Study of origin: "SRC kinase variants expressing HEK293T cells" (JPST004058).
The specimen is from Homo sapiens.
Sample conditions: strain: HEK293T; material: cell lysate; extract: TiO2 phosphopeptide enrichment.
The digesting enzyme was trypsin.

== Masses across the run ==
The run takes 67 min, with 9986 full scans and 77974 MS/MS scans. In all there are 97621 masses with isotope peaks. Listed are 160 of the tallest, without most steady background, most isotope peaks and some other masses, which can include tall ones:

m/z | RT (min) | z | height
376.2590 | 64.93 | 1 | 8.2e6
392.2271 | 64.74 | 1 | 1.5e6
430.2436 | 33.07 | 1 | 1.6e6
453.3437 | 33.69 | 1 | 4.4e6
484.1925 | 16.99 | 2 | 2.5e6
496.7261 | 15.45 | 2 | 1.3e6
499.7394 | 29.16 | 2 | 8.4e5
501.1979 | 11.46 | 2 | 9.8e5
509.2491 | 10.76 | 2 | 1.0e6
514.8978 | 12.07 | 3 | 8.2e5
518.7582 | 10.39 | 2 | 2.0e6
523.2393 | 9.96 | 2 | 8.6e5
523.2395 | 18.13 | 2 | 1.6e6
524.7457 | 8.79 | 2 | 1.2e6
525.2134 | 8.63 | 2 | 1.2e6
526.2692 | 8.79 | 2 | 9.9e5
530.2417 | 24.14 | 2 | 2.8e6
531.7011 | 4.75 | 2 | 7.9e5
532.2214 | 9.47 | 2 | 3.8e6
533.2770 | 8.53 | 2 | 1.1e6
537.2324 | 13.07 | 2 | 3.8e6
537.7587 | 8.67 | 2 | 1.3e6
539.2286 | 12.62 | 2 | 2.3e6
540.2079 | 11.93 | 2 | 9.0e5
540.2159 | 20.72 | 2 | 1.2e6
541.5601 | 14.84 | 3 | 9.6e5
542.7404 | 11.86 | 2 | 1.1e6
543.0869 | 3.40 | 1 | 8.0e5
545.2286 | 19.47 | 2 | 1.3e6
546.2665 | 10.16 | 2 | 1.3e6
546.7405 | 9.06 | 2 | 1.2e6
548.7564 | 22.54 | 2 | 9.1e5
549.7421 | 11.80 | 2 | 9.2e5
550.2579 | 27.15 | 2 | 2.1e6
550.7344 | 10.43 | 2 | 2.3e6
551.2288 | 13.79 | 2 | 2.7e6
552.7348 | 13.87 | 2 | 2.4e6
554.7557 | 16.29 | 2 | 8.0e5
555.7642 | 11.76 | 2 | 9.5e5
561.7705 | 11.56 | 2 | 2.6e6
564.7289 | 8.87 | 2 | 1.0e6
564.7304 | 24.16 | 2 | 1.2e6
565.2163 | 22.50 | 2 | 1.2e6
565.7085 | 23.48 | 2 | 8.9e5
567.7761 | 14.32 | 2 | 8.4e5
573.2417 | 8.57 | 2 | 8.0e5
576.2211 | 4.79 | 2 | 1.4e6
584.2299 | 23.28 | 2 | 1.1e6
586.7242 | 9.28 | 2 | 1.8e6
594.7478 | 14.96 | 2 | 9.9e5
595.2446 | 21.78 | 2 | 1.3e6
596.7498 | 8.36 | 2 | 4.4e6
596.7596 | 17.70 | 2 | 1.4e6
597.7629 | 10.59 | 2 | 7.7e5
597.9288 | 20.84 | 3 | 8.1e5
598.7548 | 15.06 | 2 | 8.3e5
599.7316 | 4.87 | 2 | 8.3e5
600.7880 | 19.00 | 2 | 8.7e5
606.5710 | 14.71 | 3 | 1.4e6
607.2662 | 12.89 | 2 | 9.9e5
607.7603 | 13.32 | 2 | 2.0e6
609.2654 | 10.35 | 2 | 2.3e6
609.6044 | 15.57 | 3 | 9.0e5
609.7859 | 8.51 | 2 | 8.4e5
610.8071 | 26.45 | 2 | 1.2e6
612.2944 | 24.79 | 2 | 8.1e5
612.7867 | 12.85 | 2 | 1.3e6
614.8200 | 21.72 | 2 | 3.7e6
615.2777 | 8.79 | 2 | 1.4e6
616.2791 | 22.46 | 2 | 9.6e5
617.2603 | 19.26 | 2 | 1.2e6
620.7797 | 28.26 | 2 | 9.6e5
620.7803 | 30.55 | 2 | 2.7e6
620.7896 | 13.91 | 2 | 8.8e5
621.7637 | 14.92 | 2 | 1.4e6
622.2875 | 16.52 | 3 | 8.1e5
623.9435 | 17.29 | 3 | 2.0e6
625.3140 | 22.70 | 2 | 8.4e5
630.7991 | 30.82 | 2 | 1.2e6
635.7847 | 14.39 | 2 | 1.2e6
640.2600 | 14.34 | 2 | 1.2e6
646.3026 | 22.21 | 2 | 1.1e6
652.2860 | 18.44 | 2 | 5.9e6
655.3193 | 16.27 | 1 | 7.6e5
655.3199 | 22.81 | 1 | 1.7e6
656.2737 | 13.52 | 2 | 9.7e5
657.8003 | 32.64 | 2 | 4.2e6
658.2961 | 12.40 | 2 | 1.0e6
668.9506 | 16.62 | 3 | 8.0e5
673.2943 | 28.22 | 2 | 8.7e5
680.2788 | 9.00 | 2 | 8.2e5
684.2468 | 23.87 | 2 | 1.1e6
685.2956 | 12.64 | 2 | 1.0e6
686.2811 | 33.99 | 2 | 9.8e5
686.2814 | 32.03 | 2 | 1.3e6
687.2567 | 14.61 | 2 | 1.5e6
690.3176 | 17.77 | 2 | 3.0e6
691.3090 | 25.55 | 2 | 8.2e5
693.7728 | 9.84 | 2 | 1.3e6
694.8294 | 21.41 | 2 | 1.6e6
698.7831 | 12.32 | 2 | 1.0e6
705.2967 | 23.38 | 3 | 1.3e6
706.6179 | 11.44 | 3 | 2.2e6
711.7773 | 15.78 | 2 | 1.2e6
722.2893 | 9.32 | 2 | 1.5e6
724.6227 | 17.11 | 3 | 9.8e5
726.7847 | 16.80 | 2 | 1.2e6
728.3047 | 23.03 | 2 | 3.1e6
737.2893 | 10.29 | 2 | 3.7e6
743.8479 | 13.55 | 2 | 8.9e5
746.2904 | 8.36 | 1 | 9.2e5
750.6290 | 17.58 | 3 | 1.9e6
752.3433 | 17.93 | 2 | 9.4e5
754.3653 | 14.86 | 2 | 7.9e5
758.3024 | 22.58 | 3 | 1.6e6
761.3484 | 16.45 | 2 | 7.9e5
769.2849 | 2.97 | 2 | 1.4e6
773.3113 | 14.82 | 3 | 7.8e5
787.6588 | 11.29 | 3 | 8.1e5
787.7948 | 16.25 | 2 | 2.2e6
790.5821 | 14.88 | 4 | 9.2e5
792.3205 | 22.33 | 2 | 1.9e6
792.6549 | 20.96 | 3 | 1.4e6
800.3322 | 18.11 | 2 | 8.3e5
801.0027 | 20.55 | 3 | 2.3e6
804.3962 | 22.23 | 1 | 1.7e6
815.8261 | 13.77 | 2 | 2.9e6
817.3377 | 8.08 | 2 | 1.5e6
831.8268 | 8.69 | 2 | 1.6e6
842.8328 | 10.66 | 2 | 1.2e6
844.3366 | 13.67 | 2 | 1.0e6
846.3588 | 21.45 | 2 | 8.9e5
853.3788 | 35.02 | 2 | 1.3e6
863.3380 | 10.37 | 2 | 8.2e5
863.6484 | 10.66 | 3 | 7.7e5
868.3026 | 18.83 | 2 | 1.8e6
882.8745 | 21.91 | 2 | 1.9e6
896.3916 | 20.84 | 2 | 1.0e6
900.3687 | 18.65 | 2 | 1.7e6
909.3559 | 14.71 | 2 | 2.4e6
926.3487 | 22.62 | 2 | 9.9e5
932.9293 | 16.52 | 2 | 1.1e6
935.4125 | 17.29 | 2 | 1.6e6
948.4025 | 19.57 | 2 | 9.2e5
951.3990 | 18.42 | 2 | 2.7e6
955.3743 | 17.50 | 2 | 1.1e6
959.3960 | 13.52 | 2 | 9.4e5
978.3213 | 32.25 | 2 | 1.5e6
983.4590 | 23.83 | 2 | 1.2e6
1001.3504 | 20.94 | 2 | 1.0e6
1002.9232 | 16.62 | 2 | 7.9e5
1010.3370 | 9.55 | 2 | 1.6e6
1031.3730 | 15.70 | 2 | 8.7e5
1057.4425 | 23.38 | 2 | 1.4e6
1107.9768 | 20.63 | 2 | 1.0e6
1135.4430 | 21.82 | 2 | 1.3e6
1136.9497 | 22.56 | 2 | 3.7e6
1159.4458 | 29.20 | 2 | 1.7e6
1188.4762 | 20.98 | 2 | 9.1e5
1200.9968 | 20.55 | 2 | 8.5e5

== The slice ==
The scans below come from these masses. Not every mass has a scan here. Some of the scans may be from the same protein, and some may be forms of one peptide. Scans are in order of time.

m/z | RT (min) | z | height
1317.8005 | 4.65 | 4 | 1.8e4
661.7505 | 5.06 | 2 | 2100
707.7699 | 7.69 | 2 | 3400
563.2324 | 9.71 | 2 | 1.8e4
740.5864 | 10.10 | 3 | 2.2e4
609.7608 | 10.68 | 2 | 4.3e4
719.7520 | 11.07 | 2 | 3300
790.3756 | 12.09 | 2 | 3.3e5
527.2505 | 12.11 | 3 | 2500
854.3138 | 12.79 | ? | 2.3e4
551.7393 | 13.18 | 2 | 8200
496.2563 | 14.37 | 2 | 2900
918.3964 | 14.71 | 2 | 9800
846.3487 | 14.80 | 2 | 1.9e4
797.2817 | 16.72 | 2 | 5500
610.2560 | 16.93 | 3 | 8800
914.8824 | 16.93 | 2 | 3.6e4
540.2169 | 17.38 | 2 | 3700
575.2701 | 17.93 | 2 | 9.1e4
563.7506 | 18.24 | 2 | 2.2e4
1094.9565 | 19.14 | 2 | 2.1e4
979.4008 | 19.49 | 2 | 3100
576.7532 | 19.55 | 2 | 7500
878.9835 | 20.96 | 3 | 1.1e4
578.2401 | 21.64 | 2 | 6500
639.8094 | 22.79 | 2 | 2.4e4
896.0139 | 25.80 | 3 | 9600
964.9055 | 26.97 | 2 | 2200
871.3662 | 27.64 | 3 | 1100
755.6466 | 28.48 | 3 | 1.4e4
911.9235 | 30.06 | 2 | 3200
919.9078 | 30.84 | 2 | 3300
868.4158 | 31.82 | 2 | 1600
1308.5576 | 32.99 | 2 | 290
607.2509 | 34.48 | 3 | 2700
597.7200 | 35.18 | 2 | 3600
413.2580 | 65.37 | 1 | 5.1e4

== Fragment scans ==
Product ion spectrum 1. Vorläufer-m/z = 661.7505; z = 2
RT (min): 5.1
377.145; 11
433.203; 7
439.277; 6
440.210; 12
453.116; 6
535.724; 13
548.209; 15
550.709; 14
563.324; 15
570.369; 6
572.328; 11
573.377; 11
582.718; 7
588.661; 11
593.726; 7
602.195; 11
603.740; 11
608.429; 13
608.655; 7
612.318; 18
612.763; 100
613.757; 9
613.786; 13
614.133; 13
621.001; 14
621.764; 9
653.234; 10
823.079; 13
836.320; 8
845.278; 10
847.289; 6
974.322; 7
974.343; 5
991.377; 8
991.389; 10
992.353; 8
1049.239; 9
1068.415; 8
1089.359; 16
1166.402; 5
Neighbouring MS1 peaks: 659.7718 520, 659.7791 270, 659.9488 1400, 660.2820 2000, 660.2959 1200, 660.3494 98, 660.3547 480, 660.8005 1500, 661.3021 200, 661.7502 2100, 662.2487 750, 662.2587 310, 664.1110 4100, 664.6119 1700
Ion assignments:
mz,ion
836.32,y7
1166.40,y9 +YS(ph)
602.20,b4
845.28,b6 +NE
974.32,b7 +E
1089.36,b8 +D
1068.42,y9-H3PO4
991.38,b8-H3PO4
612.76,precursor-H3PO4++
653.23,precursor-NH3++
Top hit: RYS(ph)DNEEDSK [0.50] / RY(ph)SDNEEDSK [0.35] / anything else [0.15]
The doubt is over which residue is modified.

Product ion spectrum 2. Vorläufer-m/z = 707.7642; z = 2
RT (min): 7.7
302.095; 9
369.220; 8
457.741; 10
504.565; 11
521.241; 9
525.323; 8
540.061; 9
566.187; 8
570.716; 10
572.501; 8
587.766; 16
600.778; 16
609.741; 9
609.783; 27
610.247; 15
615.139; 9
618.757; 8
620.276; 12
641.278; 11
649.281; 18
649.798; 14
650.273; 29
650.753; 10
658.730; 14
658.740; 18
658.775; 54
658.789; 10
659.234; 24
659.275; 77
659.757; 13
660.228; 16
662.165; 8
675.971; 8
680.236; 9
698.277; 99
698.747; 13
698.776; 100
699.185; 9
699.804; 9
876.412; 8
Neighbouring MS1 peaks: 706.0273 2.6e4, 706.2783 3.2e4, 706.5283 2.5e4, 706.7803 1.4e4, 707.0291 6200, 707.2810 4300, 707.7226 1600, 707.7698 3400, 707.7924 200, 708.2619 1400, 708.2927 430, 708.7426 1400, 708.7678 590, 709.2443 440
Ion assignments:
mz,ion
525.32,y4
658.78,precursor-H3PO4++
698.75,precursor-H2O++
659.28,precursor-H3PO4++ isotope
Top hit: HDSS(ph)DTS(ph)PPRR [0.15] / HDS(ph)SDTS(ph)PPRR [0.15] / HDS(ph)S(ph)DTSPPRR [0.15] / anything else [0.55]
The doubt is over which residue is modified.

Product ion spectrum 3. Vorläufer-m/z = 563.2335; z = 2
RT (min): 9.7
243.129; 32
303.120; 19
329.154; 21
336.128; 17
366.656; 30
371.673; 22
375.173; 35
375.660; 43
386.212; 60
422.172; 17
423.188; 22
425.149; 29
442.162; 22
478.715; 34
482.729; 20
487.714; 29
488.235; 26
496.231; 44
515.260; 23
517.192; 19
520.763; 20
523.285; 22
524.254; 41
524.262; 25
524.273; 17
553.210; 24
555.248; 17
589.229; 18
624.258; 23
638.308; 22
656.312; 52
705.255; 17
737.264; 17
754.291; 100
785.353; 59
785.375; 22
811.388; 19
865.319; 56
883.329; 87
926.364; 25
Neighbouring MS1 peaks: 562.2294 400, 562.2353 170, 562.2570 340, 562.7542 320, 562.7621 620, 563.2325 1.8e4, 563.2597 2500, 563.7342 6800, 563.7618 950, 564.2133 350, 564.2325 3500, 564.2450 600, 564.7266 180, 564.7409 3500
Ion assignments:
mz,ion
386.21,y3 +PNR
553.21,y4 +S(ph)
754.29,y6 +NS
883.33,y7 +E
442.16,y7++
243.13,b2 +EI
656.31,y6-H3PO4
737.26,y6-NH3
785.35,y7-H3PO4
865.32,y7-H2O
555.25,b5-H2O
Top hit: EIENSS(ph)PNR [0.98]

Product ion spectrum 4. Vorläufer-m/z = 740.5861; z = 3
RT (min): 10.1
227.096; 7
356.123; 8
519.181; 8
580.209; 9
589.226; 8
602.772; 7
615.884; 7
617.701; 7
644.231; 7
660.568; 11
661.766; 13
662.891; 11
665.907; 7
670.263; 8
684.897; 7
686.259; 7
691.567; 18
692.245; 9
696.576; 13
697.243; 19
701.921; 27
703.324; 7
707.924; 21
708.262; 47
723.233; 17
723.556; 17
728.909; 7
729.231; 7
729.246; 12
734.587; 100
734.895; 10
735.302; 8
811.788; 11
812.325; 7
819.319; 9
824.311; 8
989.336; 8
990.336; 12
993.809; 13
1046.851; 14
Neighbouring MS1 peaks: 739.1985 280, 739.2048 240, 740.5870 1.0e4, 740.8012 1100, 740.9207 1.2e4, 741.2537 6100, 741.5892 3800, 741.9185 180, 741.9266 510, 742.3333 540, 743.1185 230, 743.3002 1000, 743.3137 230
Ion assignments:
mz,ion
989.34,y16++
670.26,y11-H3PO4++
811.79,y13-NH3++
707.92,precursor-H3PO4+++
734.59,precursor-H2O+++
734.90,precursor-NH3+++
708.26,precursor-H3PO4+++ isotope
Top hit: QNGS(ph)NDSDRYSDNEEDS(ph)K [0.10] / QNGS(ph)NDSDRYS(ph)DNEEDSK [0.05] / QNGS(ph)NDSDRY(ph)SDNEEDSK [0.05] / QNGSNDSDRY(ph)SDNEEDS(ph)K [0.05] / anything else [0.75]
The doubt is over which residue is modified.

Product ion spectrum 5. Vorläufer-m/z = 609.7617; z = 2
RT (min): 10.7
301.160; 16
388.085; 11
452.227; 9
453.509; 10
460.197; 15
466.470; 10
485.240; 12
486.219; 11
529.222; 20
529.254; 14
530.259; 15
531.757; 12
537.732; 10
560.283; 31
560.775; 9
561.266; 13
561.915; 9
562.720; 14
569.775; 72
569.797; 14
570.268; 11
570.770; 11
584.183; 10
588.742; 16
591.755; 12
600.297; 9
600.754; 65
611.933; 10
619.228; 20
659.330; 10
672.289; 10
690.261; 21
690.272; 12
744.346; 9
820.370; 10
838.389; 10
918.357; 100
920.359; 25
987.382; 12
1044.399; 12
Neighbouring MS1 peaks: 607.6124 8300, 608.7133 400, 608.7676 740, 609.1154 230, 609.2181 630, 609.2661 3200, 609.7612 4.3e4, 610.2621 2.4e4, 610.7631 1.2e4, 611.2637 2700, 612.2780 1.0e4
Ion assignments:
mz,ion
619.23,y5
690.26,y6 +A
918.36,y8 +PM
537.73,y9++ +R
301.16,b3 +SGR
529.25,b5 +PM
600.30,b6 +A
744.35,b8 +SG
987.38,b9 +Y(ph)
1044.40,b10 +G
529.22,y9-NH3++
560.78,precursor-H3PO4++
600.75,precursor-H2O++
Top hit: SGRPMASGY(ph)GR [0.98]

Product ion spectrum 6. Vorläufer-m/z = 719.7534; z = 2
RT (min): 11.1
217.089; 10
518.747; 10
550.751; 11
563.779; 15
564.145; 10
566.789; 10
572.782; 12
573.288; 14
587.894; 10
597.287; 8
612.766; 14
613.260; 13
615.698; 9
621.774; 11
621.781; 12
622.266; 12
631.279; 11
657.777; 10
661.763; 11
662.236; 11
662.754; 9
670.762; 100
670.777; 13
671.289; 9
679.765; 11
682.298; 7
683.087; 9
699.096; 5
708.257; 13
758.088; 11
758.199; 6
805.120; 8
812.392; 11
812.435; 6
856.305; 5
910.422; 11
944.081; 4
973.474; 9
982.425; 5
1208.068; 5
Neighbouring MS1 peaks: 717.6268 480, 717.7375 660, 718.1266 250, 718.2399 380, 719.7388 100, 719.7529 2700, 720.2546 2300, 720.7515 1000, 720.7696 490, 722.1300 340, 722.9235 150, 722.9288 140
Ion assignments:
mz,ion
564.15,b5
670.76,precursor-H3PO4++
Top hit: HGSS(ph)DIS(ph)S(ph)PRR [0.10] / HGS(ph)SDIS(ph)S(ph)PRR [0.10] / HGS(ph)S(ph)DISS(ph)PRR [0.10] / anything else [0.70]
The doubt is over which residue is modified.

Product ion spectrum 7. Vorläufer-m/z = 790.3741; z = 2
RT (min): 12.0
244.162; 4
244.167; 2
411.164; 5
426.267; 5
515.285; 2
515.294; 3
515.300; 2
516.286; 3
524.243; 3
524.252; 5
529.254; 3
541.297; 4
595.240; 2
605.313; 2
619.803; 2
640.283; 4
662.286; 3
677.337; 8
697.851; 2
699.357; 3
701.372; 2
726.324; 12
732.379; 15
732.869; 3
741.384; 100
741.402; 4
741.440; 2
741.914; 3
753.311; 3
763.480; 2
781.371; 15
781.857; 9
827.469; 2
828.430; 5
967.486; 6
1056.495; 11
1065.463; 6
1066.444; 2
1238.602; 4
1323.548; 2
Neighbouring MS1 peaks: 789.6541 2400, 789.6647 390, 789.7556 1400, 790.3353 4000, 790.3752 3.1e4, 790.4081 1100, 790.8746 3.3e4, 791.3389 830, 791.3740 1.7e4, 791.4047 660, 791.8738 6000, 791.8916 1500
Ion assignments:
mz,ion
244.17,y2 +PK
411.16,y3 +S(ph)
524.25,y4 +I
753.31,y6 +ND
1065.46,y9 +PSQ
1323.55,y11 +EE
662.29,y11++
726.32,y12++ +K
515.29,b4
699.36,b6 +PS
1056.50,b9 +QND
426.27,y4-H3PO4
541.30,y5-H3PO4
967.49,y9-H3PO4
677.34,y12-H3PO4++
1238.60,b11-H3PO4
619.80,b11-H3PO4++
741.38,precursor-H3PO4++
781.37,precursor-H2O++
781.86,precursor-NH3++
Top hit: KKEEPSQNDIS(ph)PK [0.99]

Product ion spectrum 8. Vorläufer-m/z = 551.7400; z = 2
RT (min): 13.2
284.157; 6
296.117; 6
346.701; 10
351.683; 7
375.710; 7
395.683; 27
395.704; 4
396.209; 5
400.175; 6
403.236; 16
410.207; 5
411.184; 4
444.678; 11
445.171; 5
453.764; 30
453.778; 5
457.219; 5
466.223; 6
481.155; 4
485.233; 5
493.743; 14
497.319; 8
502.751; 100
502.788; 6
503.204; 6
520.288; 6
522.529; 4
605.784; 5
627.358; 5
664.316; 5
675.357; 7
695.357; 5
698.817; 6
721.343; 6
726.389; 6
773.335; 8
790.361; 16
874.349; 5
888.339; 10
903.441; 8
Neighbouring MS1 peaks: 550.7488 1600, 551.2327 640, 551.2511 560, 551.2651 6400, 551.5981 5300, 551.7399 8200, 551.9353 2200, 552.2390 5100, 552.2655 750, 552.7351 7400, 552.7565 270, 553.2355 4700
Ion assignments:
mz,ion
497.32,y4
664.32,y5 +S(ph)
721.34,y6 +G
888.34,y7 +S(ph)
444.68,y7++
790.36,y7-H3PO4
395.68,y7-H3PO4++
903.44,y8-H3PO4
284.16,b3-H3PO4
502.75,precursor-H3PO4++
Top hit: TLS(ph)GS(ph)PRPK [0.99]

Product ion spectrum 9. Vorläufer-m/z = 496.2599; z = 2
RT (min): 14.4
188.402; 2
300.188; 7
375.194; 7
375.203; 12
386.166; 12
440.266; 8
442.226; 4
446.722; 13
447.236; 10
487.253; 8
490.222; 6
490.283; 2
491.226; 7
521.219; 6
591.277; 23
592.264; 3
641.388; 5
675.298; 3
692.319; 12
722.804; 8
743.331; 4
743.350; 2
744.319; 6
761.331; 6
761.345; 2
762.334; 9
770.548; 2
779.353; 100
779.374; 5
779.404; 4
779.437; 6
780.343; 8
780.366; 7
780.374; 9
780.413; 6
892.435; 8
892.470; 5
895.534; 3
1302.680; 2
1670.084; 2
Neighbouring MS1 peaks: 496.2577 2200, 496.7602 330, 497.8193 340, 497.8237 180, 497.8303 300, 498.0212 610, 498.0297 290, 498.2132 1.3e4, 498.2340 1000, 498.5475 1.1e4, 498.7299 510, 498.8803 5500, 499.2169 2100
Ion assignments:
mz,ion
375.20,y3 +AER
490.22,y4 +D
591.28,y5 +T
692.32,y6 +T
779.35,y7 +S
892.44,y8 +I
446.72,y8++
300.19,b3 +VIS
675.30,y6-NH3
761.35,y7-H2O
762.33,y7-NH3
487.25,precursor-H2O++
Top hit: VISTTDAER [0.99]

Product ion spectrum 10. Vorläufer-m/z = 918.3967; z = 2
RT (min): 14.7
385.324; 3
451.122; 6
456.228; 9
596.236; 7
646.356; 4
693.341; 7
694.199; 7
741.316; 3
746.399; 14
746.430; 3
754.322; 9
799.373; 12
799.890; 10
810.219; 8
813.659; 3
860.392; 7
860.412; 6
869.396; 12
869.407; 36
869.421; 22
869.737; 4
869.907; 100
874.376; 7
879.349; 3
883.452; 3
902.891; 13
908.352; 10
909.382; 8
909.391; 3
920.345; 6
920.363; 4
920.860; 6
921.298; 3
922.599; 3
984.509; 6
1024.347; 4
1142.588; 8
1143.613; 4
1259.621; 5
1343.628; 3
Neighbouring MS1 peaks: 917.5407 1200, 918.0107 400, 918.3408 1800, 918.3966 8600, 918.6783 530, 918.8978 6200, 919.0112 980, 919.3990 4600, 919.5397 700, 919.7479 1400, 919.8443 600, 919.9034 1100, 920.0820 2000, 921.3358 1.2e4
Ion assignments:
mz,ion
746.40,y5
883.45,y6 +H
1142.59,y8 +MK
693.34,y10++ +DQ
451.12,b4
596.24,b6-H3PO4
869.41,precursor-H3PO4++
909.39,precursor-H2O++
Top hit: DPAS(ph)DQMKHWKEQR [0.90]

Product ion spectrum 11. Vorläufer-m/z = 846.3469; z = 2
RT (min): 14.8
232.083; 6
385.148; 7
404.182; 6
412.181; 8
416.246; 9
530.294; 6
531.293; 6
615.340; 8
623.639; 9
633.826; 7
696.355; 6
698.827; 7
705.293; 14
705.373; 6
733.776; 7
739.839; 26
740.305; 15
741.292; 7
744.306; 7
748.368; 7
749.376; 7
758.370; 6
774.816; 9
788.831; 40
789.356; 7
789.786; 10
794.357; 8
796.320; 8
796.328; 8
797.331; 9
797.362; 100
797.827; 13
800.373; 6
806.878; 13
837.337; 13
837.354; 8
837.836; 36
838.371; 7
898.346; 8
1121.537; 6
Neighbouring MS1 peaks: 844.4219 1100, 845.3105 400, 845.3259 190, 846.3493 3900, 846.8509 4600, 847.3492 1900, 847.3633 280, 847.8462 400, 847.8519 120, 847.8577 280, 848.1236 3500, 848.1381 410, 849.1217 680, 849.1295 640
Ion assignments:
mz,ion
530.29,y5
740.31,y13++
788.83,y14++ +P
412.18,b5
898.35,b8 +YRS(ph)
739.84,y14-H3PO4++
800.37,b8-H3PO4
797.36,precursor-H3PO4++
837.34,precursor-H2O++
837.84,precursor-NH3++
Top hit: DPAGAYRS(ph)PS(ph)PQGTK [0.70] / DPAGAY(ph)RSPS(ph)PQGTK [0.15] / anything else [0.15]
The doubt is over which residue is modified.

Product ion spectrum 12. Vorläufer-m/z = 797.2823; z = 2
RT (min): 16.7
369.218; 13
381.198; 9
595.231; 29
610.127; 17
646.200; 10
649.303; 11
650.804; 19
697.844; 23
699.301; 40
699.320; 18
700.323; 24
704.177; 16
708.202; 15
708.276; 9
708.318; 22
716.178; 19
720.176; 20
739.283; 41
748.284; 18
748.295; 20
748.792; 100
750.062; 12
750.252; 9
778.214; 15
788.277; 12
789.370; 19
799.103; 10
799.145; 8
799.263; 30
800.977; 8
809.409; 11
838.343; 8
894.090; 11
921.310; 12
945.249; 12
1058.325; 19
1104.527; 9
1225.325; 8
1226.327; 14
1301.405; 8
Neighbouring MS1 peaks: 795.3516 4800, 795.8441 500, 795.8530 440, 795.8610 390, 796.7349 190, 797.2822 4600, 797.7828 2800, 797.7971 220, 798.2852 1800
Ion assignments:
mz,ion
369.22,y3 +PPR
649.30,y5 +LS(ph)
381.20,b3 +HRS
945.25,b7
1058.33,b8 +L
1225.33,b9 +S(ph)
646.20,b5-NH3
748.30,precursor-H3PO4++
788.28,precursor-H2O++
Top hit: HRSS(ph)DS(ph)DLS(ph)PPR [0.20] / HRS(ph)SDS(ph)DLS(ph)PPR [0.05] / anything else [0.75]
The doubt is over which residue is modified.

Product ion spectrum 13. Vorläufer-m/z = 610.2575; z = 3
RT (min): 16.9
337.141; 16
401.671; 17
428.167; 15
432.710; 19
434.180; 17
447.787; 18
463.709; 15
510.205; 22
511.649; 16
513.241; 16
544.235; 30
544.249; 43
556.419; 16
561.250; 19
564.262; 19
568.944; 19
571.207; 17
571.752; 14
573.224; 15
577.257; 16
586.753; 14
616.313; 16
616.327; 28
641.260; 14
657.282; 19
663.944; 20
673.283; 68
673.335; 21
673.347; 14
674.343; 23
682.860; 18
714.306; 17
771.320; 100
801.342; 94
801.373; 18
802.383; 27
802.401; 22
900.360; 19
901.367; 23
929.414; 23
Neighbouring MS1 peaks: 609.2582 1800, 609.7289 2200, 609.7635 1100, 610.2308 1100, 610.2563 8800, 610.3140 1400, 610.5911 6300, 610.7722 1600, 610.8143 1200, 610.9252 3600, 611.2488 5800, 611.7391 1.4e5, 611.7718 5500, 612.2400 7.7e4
Ion assignments:
mz,ion
510.21,y4
657.28,y5 +F
714.31,y6 +G
771.32,y7 +G
900.36,y8 +E
544.24,b4
673.28,b5 +E
337.14,b5++
801.34,b6 +Q
929.41,b7 +Q
586.75,b10++ +EGG
616.33,y6-H3PO4
673.35,y7-H3PO4
802.38,y8-H3PO4
Top hit: REEEEQQEGGFAS(ph)PR [0.99]

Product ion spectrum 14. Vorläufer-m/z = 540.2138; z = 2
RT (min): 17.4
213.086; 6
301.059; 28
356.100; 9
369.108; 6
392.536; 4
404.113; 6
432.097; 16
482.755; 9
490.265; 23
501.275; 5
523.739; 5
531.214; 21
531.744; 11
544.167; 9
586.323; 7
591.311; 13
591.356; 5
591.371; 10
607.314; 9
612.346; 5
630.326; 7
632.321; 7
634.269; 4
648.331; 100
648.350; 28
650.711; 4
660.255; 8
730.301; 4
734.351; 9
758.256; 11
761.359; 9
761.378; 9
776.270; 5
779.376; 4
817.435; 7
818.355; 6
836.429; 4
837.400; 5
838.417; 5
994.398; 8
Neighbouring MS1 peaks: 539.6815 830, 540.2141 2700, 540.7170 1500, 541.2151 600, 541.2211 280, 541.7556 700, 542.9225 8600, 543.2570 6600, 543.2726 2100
Ion assignments:
mz,ion
490.27,y4
591.31,y5 +T
648.33,y6 +G
779.38,y7 +M
301.06,b2 +Y(ph)G
432.10,b3 +M
776.27,b7
630.33,y6-H2O
761.36,y7-H2O
758.26,b7-H2O
531.21,precursor-H2O++
Top hit: Y(ph)GMGTSVER [0.99]

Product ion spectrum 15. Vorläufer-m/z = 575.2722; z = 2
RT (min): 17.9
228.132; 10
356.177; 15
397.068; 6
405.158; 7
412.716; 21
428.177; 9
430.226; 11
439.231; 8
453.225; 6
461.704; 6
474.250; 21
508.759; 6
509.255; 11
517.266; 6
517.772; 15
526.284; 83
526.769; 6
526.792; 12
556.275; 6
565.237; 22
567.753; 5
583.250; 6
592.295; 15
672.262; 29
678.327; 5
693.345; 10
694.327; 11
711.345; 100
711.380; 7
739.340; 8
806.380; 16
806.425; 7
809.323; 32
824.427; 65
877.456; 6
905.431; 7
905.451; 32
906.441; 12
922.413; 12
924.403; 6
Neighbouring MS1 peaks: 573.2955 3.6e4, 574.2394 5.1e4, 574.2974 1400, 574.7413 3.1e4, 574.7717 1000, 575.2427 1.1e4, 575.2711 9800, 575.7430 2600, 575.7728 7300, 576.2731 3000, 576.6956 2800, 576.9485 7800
Ion assignments:
mz,ion
672.26,y6
809.32,y7 +H
405.16,y7++
922.41,y8 +I
461.70,y8++
228.13,b2 +NI
430.23,y4-H3PO4
517.27,y5-H3PO4
711.35,y7-H3PO4
356.18,y7-H3PO4++
824.43,y8-H3PO4
412.72,y8-H3PO4++
806.38,b8-H3PO4
905.45,b9-H3PO4
453.23,b9-H3PO4++
526.28,precursor-H3PO4++
Top hit: NIIHGSDS(ph)VK [0.70] / NIIHGS(ph)DSVK [0.30]
The doubt is over which residue is modified.

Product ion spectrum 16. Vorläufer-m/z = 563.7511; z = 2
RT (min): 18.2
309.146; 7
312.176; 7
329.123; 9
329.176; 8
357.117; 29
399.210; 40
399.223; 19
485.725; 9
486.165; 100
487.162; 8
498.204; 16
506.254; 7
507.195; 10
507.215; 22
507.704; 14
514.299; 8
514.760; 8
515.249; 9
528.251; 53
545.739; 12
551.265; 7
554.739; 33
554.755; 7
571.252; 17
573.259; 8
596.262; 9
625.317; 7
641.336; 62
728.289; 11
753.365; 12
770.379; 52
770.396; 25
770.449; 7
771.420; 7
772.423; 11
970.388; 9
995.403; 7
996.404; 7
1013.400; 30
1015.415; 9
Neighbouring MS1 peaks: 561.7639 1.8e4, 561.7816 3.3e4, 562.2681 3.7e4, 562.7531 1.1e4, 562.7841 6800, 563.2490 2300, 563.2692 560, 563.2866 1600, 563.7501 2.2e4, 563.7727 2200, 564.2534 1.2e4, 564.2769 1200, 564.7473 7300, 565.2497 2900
Ion assignments:
mz,ion
312.18,y2 +HR
399.21,y3 +S
528.25,y4 +E
641.34,y5 +L
770.38,y6 +E
1013.40,y7 +Y(ph)
507.22,y7++
357.12,b2 +LY(ph)
486.17,b3 +E
728.29,b5 +LE
753.37,y6-NH3
995.40,y7-H2O
498.20,y7-H2O++
329.12,a2
514.76,precursor-H3PO4++
554.74,precursor-H2O++
996.40,y7-H2O isotope
Top hit: LY(ph)ELESHR [0.99]

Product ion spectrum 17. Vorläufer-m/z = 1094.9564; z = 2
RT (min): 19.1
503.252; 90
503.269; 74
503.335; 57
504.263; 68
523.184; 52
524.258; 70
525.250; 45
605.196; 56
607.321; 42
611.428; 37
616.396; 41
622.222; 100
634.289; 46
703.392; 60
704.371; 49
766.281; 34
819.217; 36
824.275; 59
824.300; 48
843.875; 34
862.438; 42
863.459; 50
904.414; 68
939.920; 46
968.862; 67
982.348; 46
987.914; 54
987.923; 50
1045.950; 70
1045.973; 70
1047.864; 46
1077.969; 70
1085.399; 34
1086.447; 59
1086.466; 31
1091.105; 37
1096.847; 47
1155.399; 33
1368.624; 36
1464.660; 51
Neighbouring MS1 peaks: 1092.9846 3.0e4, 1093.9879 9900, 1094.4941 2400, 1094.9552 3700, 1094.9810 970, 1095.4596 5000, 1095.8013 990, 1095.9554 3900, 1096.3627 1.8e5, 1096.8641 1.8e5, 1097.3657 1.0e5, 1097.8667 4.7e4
Ion assignments: -
Top hit: unassigned

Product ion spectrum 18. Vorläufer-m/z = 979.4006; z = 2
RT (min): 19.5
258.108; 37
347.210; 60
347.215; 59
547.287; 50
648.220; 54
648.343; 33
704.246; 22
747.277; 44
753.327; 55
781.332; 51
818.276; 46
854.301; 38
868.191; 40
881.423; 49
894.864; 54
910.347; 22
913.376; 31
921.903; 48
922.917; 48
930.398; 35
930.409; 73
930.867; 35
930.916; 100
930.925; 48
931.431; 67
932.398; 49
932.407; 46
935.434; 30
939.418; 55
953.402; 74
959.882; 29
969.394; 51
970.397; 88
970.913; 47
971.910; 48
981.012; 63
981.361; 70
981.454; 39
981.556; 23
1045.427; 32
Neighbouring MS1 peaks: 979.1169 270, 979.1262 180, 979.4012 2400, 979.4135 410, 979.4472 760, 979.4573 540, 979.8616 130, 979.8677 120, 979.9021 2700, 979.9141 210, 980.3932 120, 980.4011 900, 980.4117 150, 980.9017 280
Ion assignments:
mz,ion
347.21,y3 +ATR
547.29,y5 +EA
648.34,y6 +T
1045.43,y9 +ETS(ph)
913.38,b7
781.33,b6-NH3
930.41,precursor-H3PO4++
970.40,precursor-H2O++
970.91,precursor-NH3++
930.92,precursor-H3PO4++ isotope
Top hit: VY(ph)RIEGDETS(ph)TEAATR [0.50] / VY(ph)RIEGDET(ph)STEAATR [0.30] / VY(ph)RIEGDETST(ph)EAATR [0.10]
The doubt is over which residue is modified.

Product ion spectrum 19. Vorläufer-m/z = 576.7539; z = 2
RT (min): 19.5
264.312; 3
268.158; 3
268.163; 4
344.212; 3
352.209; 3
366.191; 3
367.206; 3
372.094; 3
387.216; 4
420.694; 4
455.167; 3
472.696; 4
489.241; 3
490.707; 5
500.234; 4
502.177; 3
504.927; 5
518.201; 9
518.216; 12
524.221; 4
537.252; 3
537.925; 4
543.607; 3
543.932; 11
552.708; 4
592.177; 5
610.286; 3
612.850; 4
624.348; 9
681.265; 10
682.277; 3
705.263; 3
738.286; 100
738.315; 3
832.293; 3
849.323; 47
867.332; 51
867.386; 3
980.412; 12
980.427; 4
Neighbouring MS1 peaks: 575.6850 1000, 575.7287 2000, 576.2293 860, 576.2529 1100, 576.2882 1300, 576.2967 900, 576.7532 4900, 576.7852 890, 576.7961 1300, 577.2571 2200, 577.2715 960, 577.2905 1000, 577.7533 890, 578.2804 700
Ion assignments:
mz,ion
518.20,y3 +Y(ph)QK
681.27,y4 +Y
738.29,y5 +G
867.33,y6 +E
980.41,y7 +I
490.71,y7++
849.32,y6-H2O
268.16,b3-H2O
372.09,int Y(ph)Q
592.18,int GYY(ph)Q
Top hit: ATIEGYY(ph)QK [0.95]

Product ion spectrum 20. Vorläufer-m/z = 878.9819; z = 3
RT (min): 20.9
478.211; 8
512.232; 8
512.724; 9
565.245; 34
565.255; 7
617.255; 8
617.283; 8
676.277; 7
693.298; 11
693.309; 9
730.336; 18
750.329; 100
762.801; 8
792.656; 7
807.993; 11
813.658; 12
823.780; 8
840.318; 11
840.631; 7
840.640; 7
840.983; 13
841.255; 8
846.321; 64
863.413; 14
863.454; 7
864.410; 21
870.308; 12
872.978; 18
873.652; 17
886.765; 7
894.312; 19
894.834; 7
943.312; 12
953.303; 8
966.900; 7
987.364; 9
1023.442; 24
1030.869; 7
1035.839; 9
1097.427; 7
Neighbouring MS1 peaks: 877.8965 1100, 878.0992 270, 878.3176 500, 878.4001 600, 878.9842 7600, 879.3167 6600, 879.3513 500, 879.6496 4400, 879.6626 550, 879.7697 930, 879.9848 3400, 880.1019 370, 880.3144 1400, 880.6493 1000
Ion assignments:
mz,ion
478.21,y4
565.25,y5 +S
693.31,y6 +Q
750.33,y7 +G
863.41,y8 +L
1023.44,y9 +C(cam)
512.23,y9++
953.30,y16++
617.26,b5
730.34,b6 +L
886.77,b14++
943.31,b15++ +L
1035.84,b17++ +GQ
676.28,y6-NH3
894.31,b15-H3PO4++
846.32,precursor-H3PO4+++
872.98,precursor-H2O+++
Top hit: ERDSELS(ph)DTDS(ph)GC(cam)C(cam)LGQSESDK [0.55] / ERDSELSDT(ph)DS(ph)GC(cam)C(cam)LGQSESDK [0.20] / ERDSELS(ph)DT(ph)DSGC(cam)C(cam)LGQSESDK [0.15]
The doubt is over which residue is modified.

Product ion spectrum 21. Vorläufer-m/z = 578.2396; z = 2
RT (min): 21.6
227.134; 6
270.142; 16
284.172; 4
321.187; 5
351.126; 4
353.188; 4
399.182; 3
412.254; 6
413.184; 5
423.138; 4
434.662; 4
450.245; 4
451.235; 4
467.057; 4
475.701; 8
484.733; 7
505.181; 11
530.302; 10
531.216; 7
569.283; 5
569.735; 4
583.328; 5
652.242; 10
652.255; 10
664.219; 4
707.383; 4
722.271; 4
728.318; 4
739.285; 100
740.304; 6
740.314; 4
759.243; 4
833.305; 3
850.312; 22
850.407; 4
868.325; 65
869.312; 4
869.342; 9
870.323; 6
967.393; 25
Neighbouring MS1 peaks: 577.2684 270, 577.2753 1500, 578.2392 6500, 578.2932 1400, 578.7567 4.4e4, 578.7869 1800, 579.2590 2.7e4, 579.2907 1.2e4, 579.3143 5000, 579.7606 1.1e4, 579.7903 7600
Ion assignments:
mz,ion
505.18,y3 +Y(ph)SR
652.26,y4 +F
739.29,y5 +S
868.33,y6 +E
434.66,y6++
967.39,y7 +V
850.31,y6-H2O
270.14,b3-H2O
399.18,b4-H2O
569.74,precursor-NH3++
Top hit: STVESFY(ph)SR [0.99]

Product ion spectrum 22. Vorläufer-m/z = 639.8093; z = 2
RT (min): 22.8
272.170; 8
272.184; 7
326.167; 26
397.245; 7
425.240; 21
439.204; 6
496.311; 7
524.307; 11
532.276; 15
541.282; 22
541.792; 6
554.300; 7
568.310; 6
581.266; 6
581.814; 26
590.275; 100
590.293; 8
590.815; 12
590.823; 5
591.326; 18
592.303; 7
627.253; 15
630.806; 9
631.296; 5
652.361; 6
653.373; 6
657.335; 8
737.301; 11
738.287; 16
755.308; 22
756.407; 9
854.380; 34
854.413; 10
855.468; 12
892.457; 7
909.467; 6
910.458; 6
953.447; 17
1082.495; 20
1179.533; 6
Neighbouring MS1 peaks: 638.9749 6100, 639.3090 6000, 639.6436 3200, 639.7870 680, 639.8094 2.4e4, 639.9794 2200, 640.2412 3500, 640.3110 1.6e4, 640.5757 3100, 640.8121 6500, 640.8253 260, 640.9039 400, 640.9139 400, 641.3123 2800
Ion assignments:
mz,ion
272.17,y2 +PR
627.25,y5 +TSS(ph)
755.31,y6 +Q
854.38,y7 +V
953.45,y8 +V
1082.50,y9 +E
1179.53,y10 +P
590.28,y10++
326.17,b3 +VPE
425.24,b4 +V
524.31,b5 +V
652.36,b6 +Q
657.34,y6-H3PO4
737.30,y6-H2O
738.29,y6-NH3
756.41,y7-H3PO4
855.47,y8-H3PO4
541.28,y10-H3PO4++
581.27,y10-H2O++
909.47,b9-H3PO4
397.25,a4
496.31,a5
590.82,precursor-H3PO4++
630.81,precursor-H2O++
631.30,precursor-NH3++
Top hit: VPEVVQTSS(ph)PR [0.85] / VPEVVQTS(ph)SPR [0.10]
The doubt is over which residue is modified.

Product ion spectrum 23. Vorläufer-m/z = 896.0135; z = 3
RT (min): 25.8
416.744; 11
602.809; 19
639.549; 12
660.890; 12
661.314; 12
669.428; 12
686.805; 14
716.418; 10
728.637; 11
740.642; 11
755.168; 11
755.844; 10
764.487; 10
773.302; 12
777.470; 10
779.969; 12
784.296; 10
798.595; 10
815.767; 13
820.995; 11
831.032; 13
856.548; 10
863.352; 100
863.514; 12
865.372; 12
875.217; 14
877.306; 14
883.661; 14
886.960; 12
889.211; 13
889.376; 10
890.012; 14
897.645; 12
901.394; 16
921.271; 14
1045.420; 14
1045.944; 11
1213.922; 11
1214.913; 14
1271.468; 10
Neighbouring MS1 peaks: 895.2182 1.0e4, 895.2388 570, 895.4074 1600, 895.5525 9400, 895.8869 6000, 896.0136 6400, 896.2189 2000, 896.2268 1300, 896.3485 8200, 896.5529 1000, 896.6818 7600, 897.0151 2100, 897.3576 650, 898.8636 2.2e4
Ion assignments:
mz,ion
416.74,y7++
602.81,y10++ +NEE
1213.92,b20++
863.35,precursor-H3PO4+++
890.01,precursor-H2O+++
Top hit: (pyro)-QNGSNDS(ph)DRY(ph)SDNEEDSKIELK [0.15] / (pyro)-QNGSNDSDRY(ph)S(ph)DNEEDSKIELK [0.10] / (pyro)-QNGS(ph)NDSDRY(ph)SDNEEDSKIELK [0.10] / (pyro)-QNGS(ph)NDS(ph)DRYSDNEEDSKIELK [0.05] / anything else [0.60]
The doubt is over which residue is modified.

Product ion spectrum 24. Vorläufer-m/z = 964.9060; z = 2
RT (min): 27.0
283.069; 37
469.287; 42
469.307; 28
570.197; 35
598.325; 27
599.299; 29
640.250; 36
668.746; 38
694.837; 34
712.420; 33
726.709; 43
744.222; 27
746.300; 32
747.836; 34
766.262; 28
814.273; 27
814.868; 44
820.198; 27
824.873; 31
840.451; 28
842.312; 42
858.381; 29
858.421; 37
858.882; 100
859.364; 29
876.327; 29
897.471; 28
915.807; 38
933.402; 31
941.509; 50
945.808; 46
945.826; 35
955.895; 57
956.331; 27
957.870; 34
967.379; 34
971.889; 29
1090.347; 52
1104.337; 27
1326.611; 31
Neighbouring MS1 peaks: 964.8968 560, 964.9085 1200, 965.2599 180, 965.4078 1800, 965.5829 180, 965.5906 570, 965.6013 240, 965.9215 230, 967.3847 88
Ion assignments:
mz,ion
283.07,y2 +S(ph)P
744.22,y6
469.29,b4
598.33,b5 +E
840.45,b7 +LE
941.51,b8 +T
814.87,b14-H2O++
858.38,b15-H3PO4++
955.90,precursor-H2O++
Top hit: RQLAELETEDGM(ox)QES(ph)P [0.85] / RQLAELET(ph)EDGM(ox)QESP [0.05]
The doubt is over which residue is modified.

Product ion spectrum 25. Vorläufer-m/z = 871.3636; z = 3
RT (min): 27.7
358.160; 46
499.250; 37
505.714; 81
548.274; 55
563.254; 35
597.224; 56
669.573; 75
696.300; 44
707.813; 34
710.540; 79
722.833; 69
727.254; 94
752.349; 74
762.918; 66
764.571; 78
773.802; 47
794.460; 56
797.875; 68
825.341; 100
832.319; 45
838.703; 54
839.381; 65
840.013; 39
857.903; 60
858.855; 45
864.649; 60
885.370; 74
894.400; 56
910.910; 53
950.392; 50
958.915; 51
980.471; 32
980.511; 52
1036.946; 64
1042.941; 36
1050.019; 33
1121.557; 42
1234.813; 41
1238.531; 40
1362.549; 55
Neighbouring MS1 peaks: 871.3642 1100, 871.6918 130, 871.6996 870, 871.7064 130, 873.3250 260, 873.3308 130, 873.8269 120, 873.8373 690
Ion assignments:
mz,ion
597.22,y5
696.30,y6 +V
825.34,y7 +E
752.35,b7
980.47,b9 +LD
858.86,b15++
958.92,b17++ +AE
499.25,y5-H3PO4
885.37,b16-H2O++
950.39,b17-NH3++
1042.94,b19-H3PO4++
838.70,precursor-H3PO4+++
Top hit: SHISETPLDSES(ph)PQQAEVS(ph)PDAK [0.60] / SHISETPLDS(ph)ESPQQAEVS(ph)PDAK [0.25]
The doubt is over which residue is modified.

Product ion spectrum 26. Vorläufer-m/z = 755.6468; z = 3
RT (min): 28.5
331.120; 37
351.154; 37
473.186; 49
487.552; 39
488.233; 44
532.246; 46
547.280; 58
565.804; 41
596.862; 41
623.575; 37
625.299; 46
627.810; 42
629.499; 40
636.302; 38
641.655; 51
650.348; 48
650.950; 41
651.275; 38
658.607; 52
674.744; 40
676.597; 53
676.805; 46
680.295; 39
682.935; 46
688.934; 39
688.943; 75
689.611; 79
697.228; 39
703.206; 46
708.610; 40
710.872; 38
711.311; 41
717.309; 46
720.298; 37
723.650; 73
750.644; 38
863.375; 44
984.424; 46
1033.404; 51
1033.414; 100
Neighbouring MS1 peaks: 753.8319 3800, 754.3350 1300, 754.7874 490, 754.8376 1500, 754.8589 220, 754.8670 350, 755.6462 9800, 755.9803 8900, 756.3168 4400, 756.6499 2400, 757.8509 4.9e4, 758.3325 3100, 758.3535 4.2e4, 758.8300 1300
Ion assignments:
mz,ion
547.28,y5
488.23,y9++
676.81,y12++ +T(ph)PV
627.81,y12-H3PO4++
984.42,y20-NH3++
Top hit: S(ph)LGGESSGGTT(ph)PVGSFHTEAAR [0.15] / SLGGES(ph)SGGTT(ph)PVGSFHTEAAR [0.15] / SLGGESS(ph)GGTT(ph)PVGSFHTEAAR [0.10] / anything else [0.60]
The doubt is over which residue is modified.

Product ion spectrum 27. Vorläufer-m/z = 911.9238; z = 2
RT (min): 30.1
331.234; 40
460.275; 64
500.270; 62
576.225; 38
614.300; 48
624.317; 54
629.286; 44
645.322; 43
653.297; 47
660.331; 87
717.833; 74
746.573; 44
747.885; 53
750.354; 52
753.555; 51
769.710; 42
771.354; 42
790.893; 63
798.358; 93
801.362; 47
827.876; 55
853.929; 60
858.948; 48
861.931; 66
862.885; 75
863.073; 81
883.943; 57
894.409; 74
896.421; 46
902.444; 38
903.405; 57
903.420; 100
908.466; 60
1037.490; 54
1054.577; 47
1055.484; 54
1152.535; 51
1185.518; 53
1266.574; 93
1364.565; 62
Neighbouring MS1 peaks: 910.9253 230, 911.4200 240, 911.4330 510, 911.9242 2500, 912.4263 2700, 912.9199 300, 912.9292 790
Ion assignments:
mz,ion
331.23,y3 +LAK
460.28,y4 +E
1055.48,y9
1152.54,y10 +P
1266.57,y12 +GG
798.36,y17++
653.30,b10-H2O
750.35,b11-H2O
903.41,precursor-NH3++
Top hit: GLGGSGGAGGPPGT(ph)PYELAK [0.65] / GLGGSGGAGGPPGTPY(ph)ELAK [0.25]
The doubt is over which residue is modified.

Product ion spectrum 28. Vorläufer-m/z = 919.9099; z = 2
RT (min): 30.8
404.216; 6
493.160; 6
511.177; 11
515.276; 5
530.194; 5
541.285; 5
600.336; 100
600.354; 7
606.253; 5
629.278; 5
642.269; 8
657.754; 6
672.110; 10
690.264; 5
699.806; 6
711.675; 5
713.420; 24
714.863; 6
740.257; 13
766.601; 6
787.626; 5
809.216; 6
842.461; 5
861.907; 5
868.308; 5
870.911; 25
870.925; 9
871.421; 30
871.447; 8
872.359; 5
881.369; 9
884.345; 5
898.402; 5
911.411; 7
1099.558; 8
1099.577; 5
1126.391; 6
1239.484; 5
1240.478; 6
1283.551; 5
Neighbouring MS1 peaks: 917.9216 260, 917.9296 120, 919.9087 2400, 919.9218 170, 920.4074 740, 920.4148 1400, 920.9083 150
Ion assignments:
mz,ion
404.22,y3 +EQK
600.34,y5 +PV
713.42,y6 +I
842.46,y7 +E
1099.56,y9 +EQ
740.26,b6
1126.39,b9 +EQE
1239.48,b10 +I
541.29,y9-H2O++
642.27,b6-H3PO4
870.91,precursor-H3PO4++
911.41,precursor-NH3++
1240.48,b10 isotope
Top hit: ESNS(ph)EIEQEIPVEQK [0.50] / ES(ph)NSEIEQEIPVEQK [0.35] / anything else [0.15]
The doubt is over which residue is modified.

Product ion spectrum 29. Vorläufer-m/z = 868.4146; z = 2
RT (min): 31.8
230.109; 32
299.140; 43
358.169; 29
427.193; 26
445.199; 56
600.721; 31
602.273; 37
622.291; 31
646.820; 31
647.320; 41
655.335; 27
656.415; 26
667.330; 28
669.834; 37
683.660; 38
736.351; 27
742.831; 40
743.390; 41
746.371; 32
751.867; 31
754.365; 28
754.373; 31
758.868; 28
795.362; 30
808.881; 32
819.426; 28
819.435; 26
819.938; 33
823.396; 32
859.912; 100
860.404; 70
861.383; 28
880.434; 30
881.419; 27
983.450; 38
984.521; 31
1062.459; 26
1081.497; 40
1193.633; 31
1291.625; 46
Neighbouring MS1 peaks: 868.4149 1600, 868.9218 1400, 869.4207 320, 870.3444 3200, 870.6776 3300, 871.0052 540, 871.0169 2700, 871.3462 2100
Ion assignments:
mz,ion
823.40,y7
880.43,y8 +G
1081.50,y10 +SN
1291.63,y12 +PI
230.11,b2 +TQ
358.17,b3 +Q
445.20,b4 +S
655.34,b6 +PI
1193.63,y12-H3PO4
808.88,y15-H2O++
427.19,b4-H2O
819.43,precursor-H3PO4++
859.91,precursor-NH3++
Top hit: TQQSPISNGS(ph)PELGIK [0.85] / anything else [0.15]

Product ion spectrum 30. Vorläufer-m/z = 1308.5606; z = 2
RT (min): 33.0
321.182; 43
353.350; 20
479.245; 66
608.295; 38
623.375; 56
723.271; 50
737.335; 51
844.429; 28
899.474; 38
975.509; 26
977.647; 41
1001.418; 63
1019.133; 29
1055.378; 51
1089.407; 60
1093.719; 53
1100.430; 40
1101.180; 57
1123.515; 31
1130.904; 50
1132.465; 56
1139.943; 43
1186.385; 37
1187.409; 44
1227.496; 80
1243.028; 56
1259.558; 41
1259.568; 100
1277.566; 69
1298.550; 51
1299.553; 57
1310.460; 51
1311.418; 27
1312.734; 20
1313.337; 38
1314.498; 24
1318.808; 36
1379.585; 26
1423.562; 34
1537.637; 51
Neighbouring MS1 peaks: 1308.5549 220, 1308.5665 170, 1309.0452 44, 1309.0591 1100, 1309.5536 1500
Ion assignments:
mz,ion
321.18,y3 +SSK
479.25,y5 +GT
608.30,y6 +E
737.34,y7 +E
1423.56,y13
1537.64,y14 +N
1089.41,y20++
1379.59,b13
1243.03,y23-H2O++
623.38,b6-H3PO4
1259.57,precursor-H3PO4++
1299.55,precursor-H2O++
Top hit: ILLVDS(ph)PGM(ox)GNADDEQQEEGTSSK [0.90]

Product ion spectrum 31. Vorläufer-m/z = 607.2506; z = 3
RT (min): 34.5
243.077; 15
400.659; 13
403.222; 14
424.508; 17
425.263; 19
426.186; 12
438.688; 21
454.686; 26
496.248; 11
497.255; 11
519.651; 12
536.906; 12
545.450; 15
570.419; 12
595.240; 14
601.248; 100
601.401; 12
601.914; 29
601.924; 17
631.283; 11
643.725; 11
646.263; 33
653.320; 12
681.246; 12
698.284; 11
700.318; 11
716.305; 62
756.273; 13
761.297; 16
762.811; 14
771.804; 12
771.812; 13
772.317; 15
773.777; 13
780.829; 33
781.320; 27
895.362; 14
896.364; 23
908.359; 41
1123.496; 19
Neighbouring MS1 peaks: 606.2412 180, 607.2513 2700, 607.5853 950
Ion assignments:
mz,ion
403.22,y3 +EVR
646.26,y4 +Y(ph)
761.30,y5 +D
908.36,y6 +F
454.69,y6++
716.31,y11++
780.83,y12++ +E
773.78,b12++
771.81,y12-H2O++
772.32,y12-NH3++
243.08,b2-NH3
681.25,b6-NH3
895.36,b8-NH3
601.25,precursor-H2O+++
Top hit: QMEDGHTLFDY(ph)EVR [0.99]

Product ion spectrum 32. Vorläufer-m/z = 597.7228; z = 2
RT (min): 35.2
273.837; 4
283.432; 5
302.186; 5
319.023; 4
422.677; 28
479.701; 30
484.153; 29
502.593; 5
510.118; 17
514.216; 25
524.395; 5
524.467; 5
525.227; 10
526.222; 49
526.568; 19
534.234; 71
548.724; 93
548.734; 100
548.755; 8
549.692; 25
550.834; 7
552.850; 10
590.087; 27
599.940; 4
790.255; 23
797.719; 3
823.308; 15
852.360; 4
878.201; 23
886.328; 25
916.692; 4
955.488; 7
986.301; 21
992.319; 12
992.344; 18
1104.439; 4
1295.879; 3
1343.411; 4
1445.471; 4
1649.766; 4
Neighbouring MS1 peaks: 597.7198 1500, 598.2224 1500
Ion assignments: -
Top hit: unassigned

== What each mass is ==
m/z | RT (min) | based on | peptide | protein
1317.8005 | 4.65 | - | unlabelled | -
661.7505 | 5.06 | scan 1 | RYS(ph)DNEEDSK (site uncertain) | TMPO
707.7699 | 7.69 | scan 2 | HDSS(ph)DTS(ph)PPRR (only a guess) | BUD13, if the peptide is right
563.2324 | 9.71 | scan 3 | EIENSS(ph)PNR | TUT4
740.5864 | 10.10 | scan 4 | QNGS(ph)NDSDRYSDNEEDS(ph)K (only a guess) | TMPO, if the peptide is right
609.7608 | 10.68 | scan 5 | SGRPMASGY(ph)GR | AKAP8L
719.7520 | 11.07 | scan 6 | HGSS(ph)DIS(ph)S(ph)PRR (only a guess) | BUD13, if the peptide is right
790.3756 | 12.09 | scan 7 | KKEEPSQNDIS(ph)PK | DDX21
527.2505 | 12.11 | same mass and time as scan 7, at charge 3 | KKEEPSQNDIS(ph)PK | DDX21
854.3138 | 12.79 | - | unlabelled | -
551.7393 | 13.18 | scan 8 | TLS(ph)GS(ph)PRPK | CABLES1
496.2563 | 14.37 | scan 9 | VISTTDAER | PGM3
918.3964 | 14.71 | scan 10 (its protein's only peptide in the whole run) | DPAS(ph)DQMKHWKEQR | CAT of Bos taurus, a contaminant (rests on one peptide)
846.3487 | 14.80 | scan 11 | DPAGAYRS(ph)PS(ph)PQGTK (site uncertain) | PRR12
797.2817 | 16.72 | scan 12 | HRSS(ph)DS(ph)DLS(ph)PPR (only a guess) | BUD13, if the peptide is right
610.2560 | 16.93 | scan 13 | REEEEQQEGGFAS(ph)PR | UHRF1
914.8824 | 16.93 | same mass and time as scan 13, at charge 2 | REEEEQQEGGFAS(ph)PR | UHRF1
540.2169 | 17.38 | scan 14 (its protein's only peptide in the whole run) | Y(ph)GMGTSVER | PDHA1 (rests on one peptide)
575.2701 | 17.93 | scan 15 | NIIHGSDS(ph)VK (site uncertain) | NME2 (or a close relative)
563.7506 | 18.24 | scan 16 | LY(ph)ELESHR | IFT74
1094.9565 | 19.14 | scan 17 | unlabelled | -
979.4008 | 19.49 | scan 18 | VY(ph)RIEGDETS(ph)TEAATR (site uncertain) | POLR2H
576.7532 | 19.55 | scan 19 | ATIEGYY(ph)QK | PGM3
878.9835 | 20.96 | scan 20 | ERDSELS(ph)DTDS(ph)GC(cam)C(cam)LGQSESDK (site uncertain) | UHRF1
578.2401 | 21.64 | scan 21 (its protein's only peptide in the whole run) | STVESFY(ph)SR | TAF5L (rests on one peptide)
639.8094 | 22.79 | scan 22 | VPEVVQTSS(ph)PR (site uncertain) | PALM3
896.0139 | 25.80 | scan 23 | (pyro)-QNGSNDS(ph)DRY(ph)SDNEEDSKIELK (only a guess) | TMPO, if the peptide is right
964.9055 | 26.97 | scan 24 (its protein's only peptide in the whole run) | RQLAELETEDGM(ox)QES(ph)P (site uncertain) | MTMR9 (rests on one peptide)
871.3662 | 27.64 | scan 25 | SHISETPLDSES(ph)PQQAEVS(ph)PDAK (site uncertain) | CRYBG3
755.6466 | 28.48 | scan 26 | S(ph)LGGESSGGTT(ph)PVGSFHTEAAR (only a guess) | ARHGEF11, if the peptide is right
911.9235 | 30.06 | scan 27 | GLGGSGGAGGPPGT(ph)PYELAK (site uncertain) | PRR12
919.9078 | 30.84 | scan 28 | ESNS(ph)EIEQEIPVEQK (only a guess) | DDX21, if the peptide is right
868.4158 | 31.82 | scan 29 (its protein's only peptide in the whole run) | TQQSPISNGS(ph)PELGIK | ELF2 (rests on one peptide)
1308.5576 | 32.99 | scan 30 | ILLVDS(ph)PGM(ox)GNADDEQQEEGTSSK | GTF3C4
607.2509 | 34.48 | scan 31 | QMEDGHTLFDY(ph)EVR | UHRF1
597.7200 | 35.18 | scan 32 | unlabelled | -
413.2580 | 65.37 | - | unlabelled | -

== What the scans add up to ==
- Scans 9 and 19: 2 peptides of Phosphoacetylglucosamine mutase (PGM3, O95394). These scans cover residues 178-186 and 461-469 of its 542 residues.
- Scans 11 and 27: 2 peptides of Proline-rich protein 12 (PRR12, Q9ULL5). These scans cover residues 673-692 and 908-922 of its 2036 residues.
- Scans 13, 20 and 31: 3 peptides of E3 ubiquitin-protein ligase UHRF1 (UHRF1, Q96T88). These scans cover residues 51-64, 85-106 and 627-641 of its 793 residues.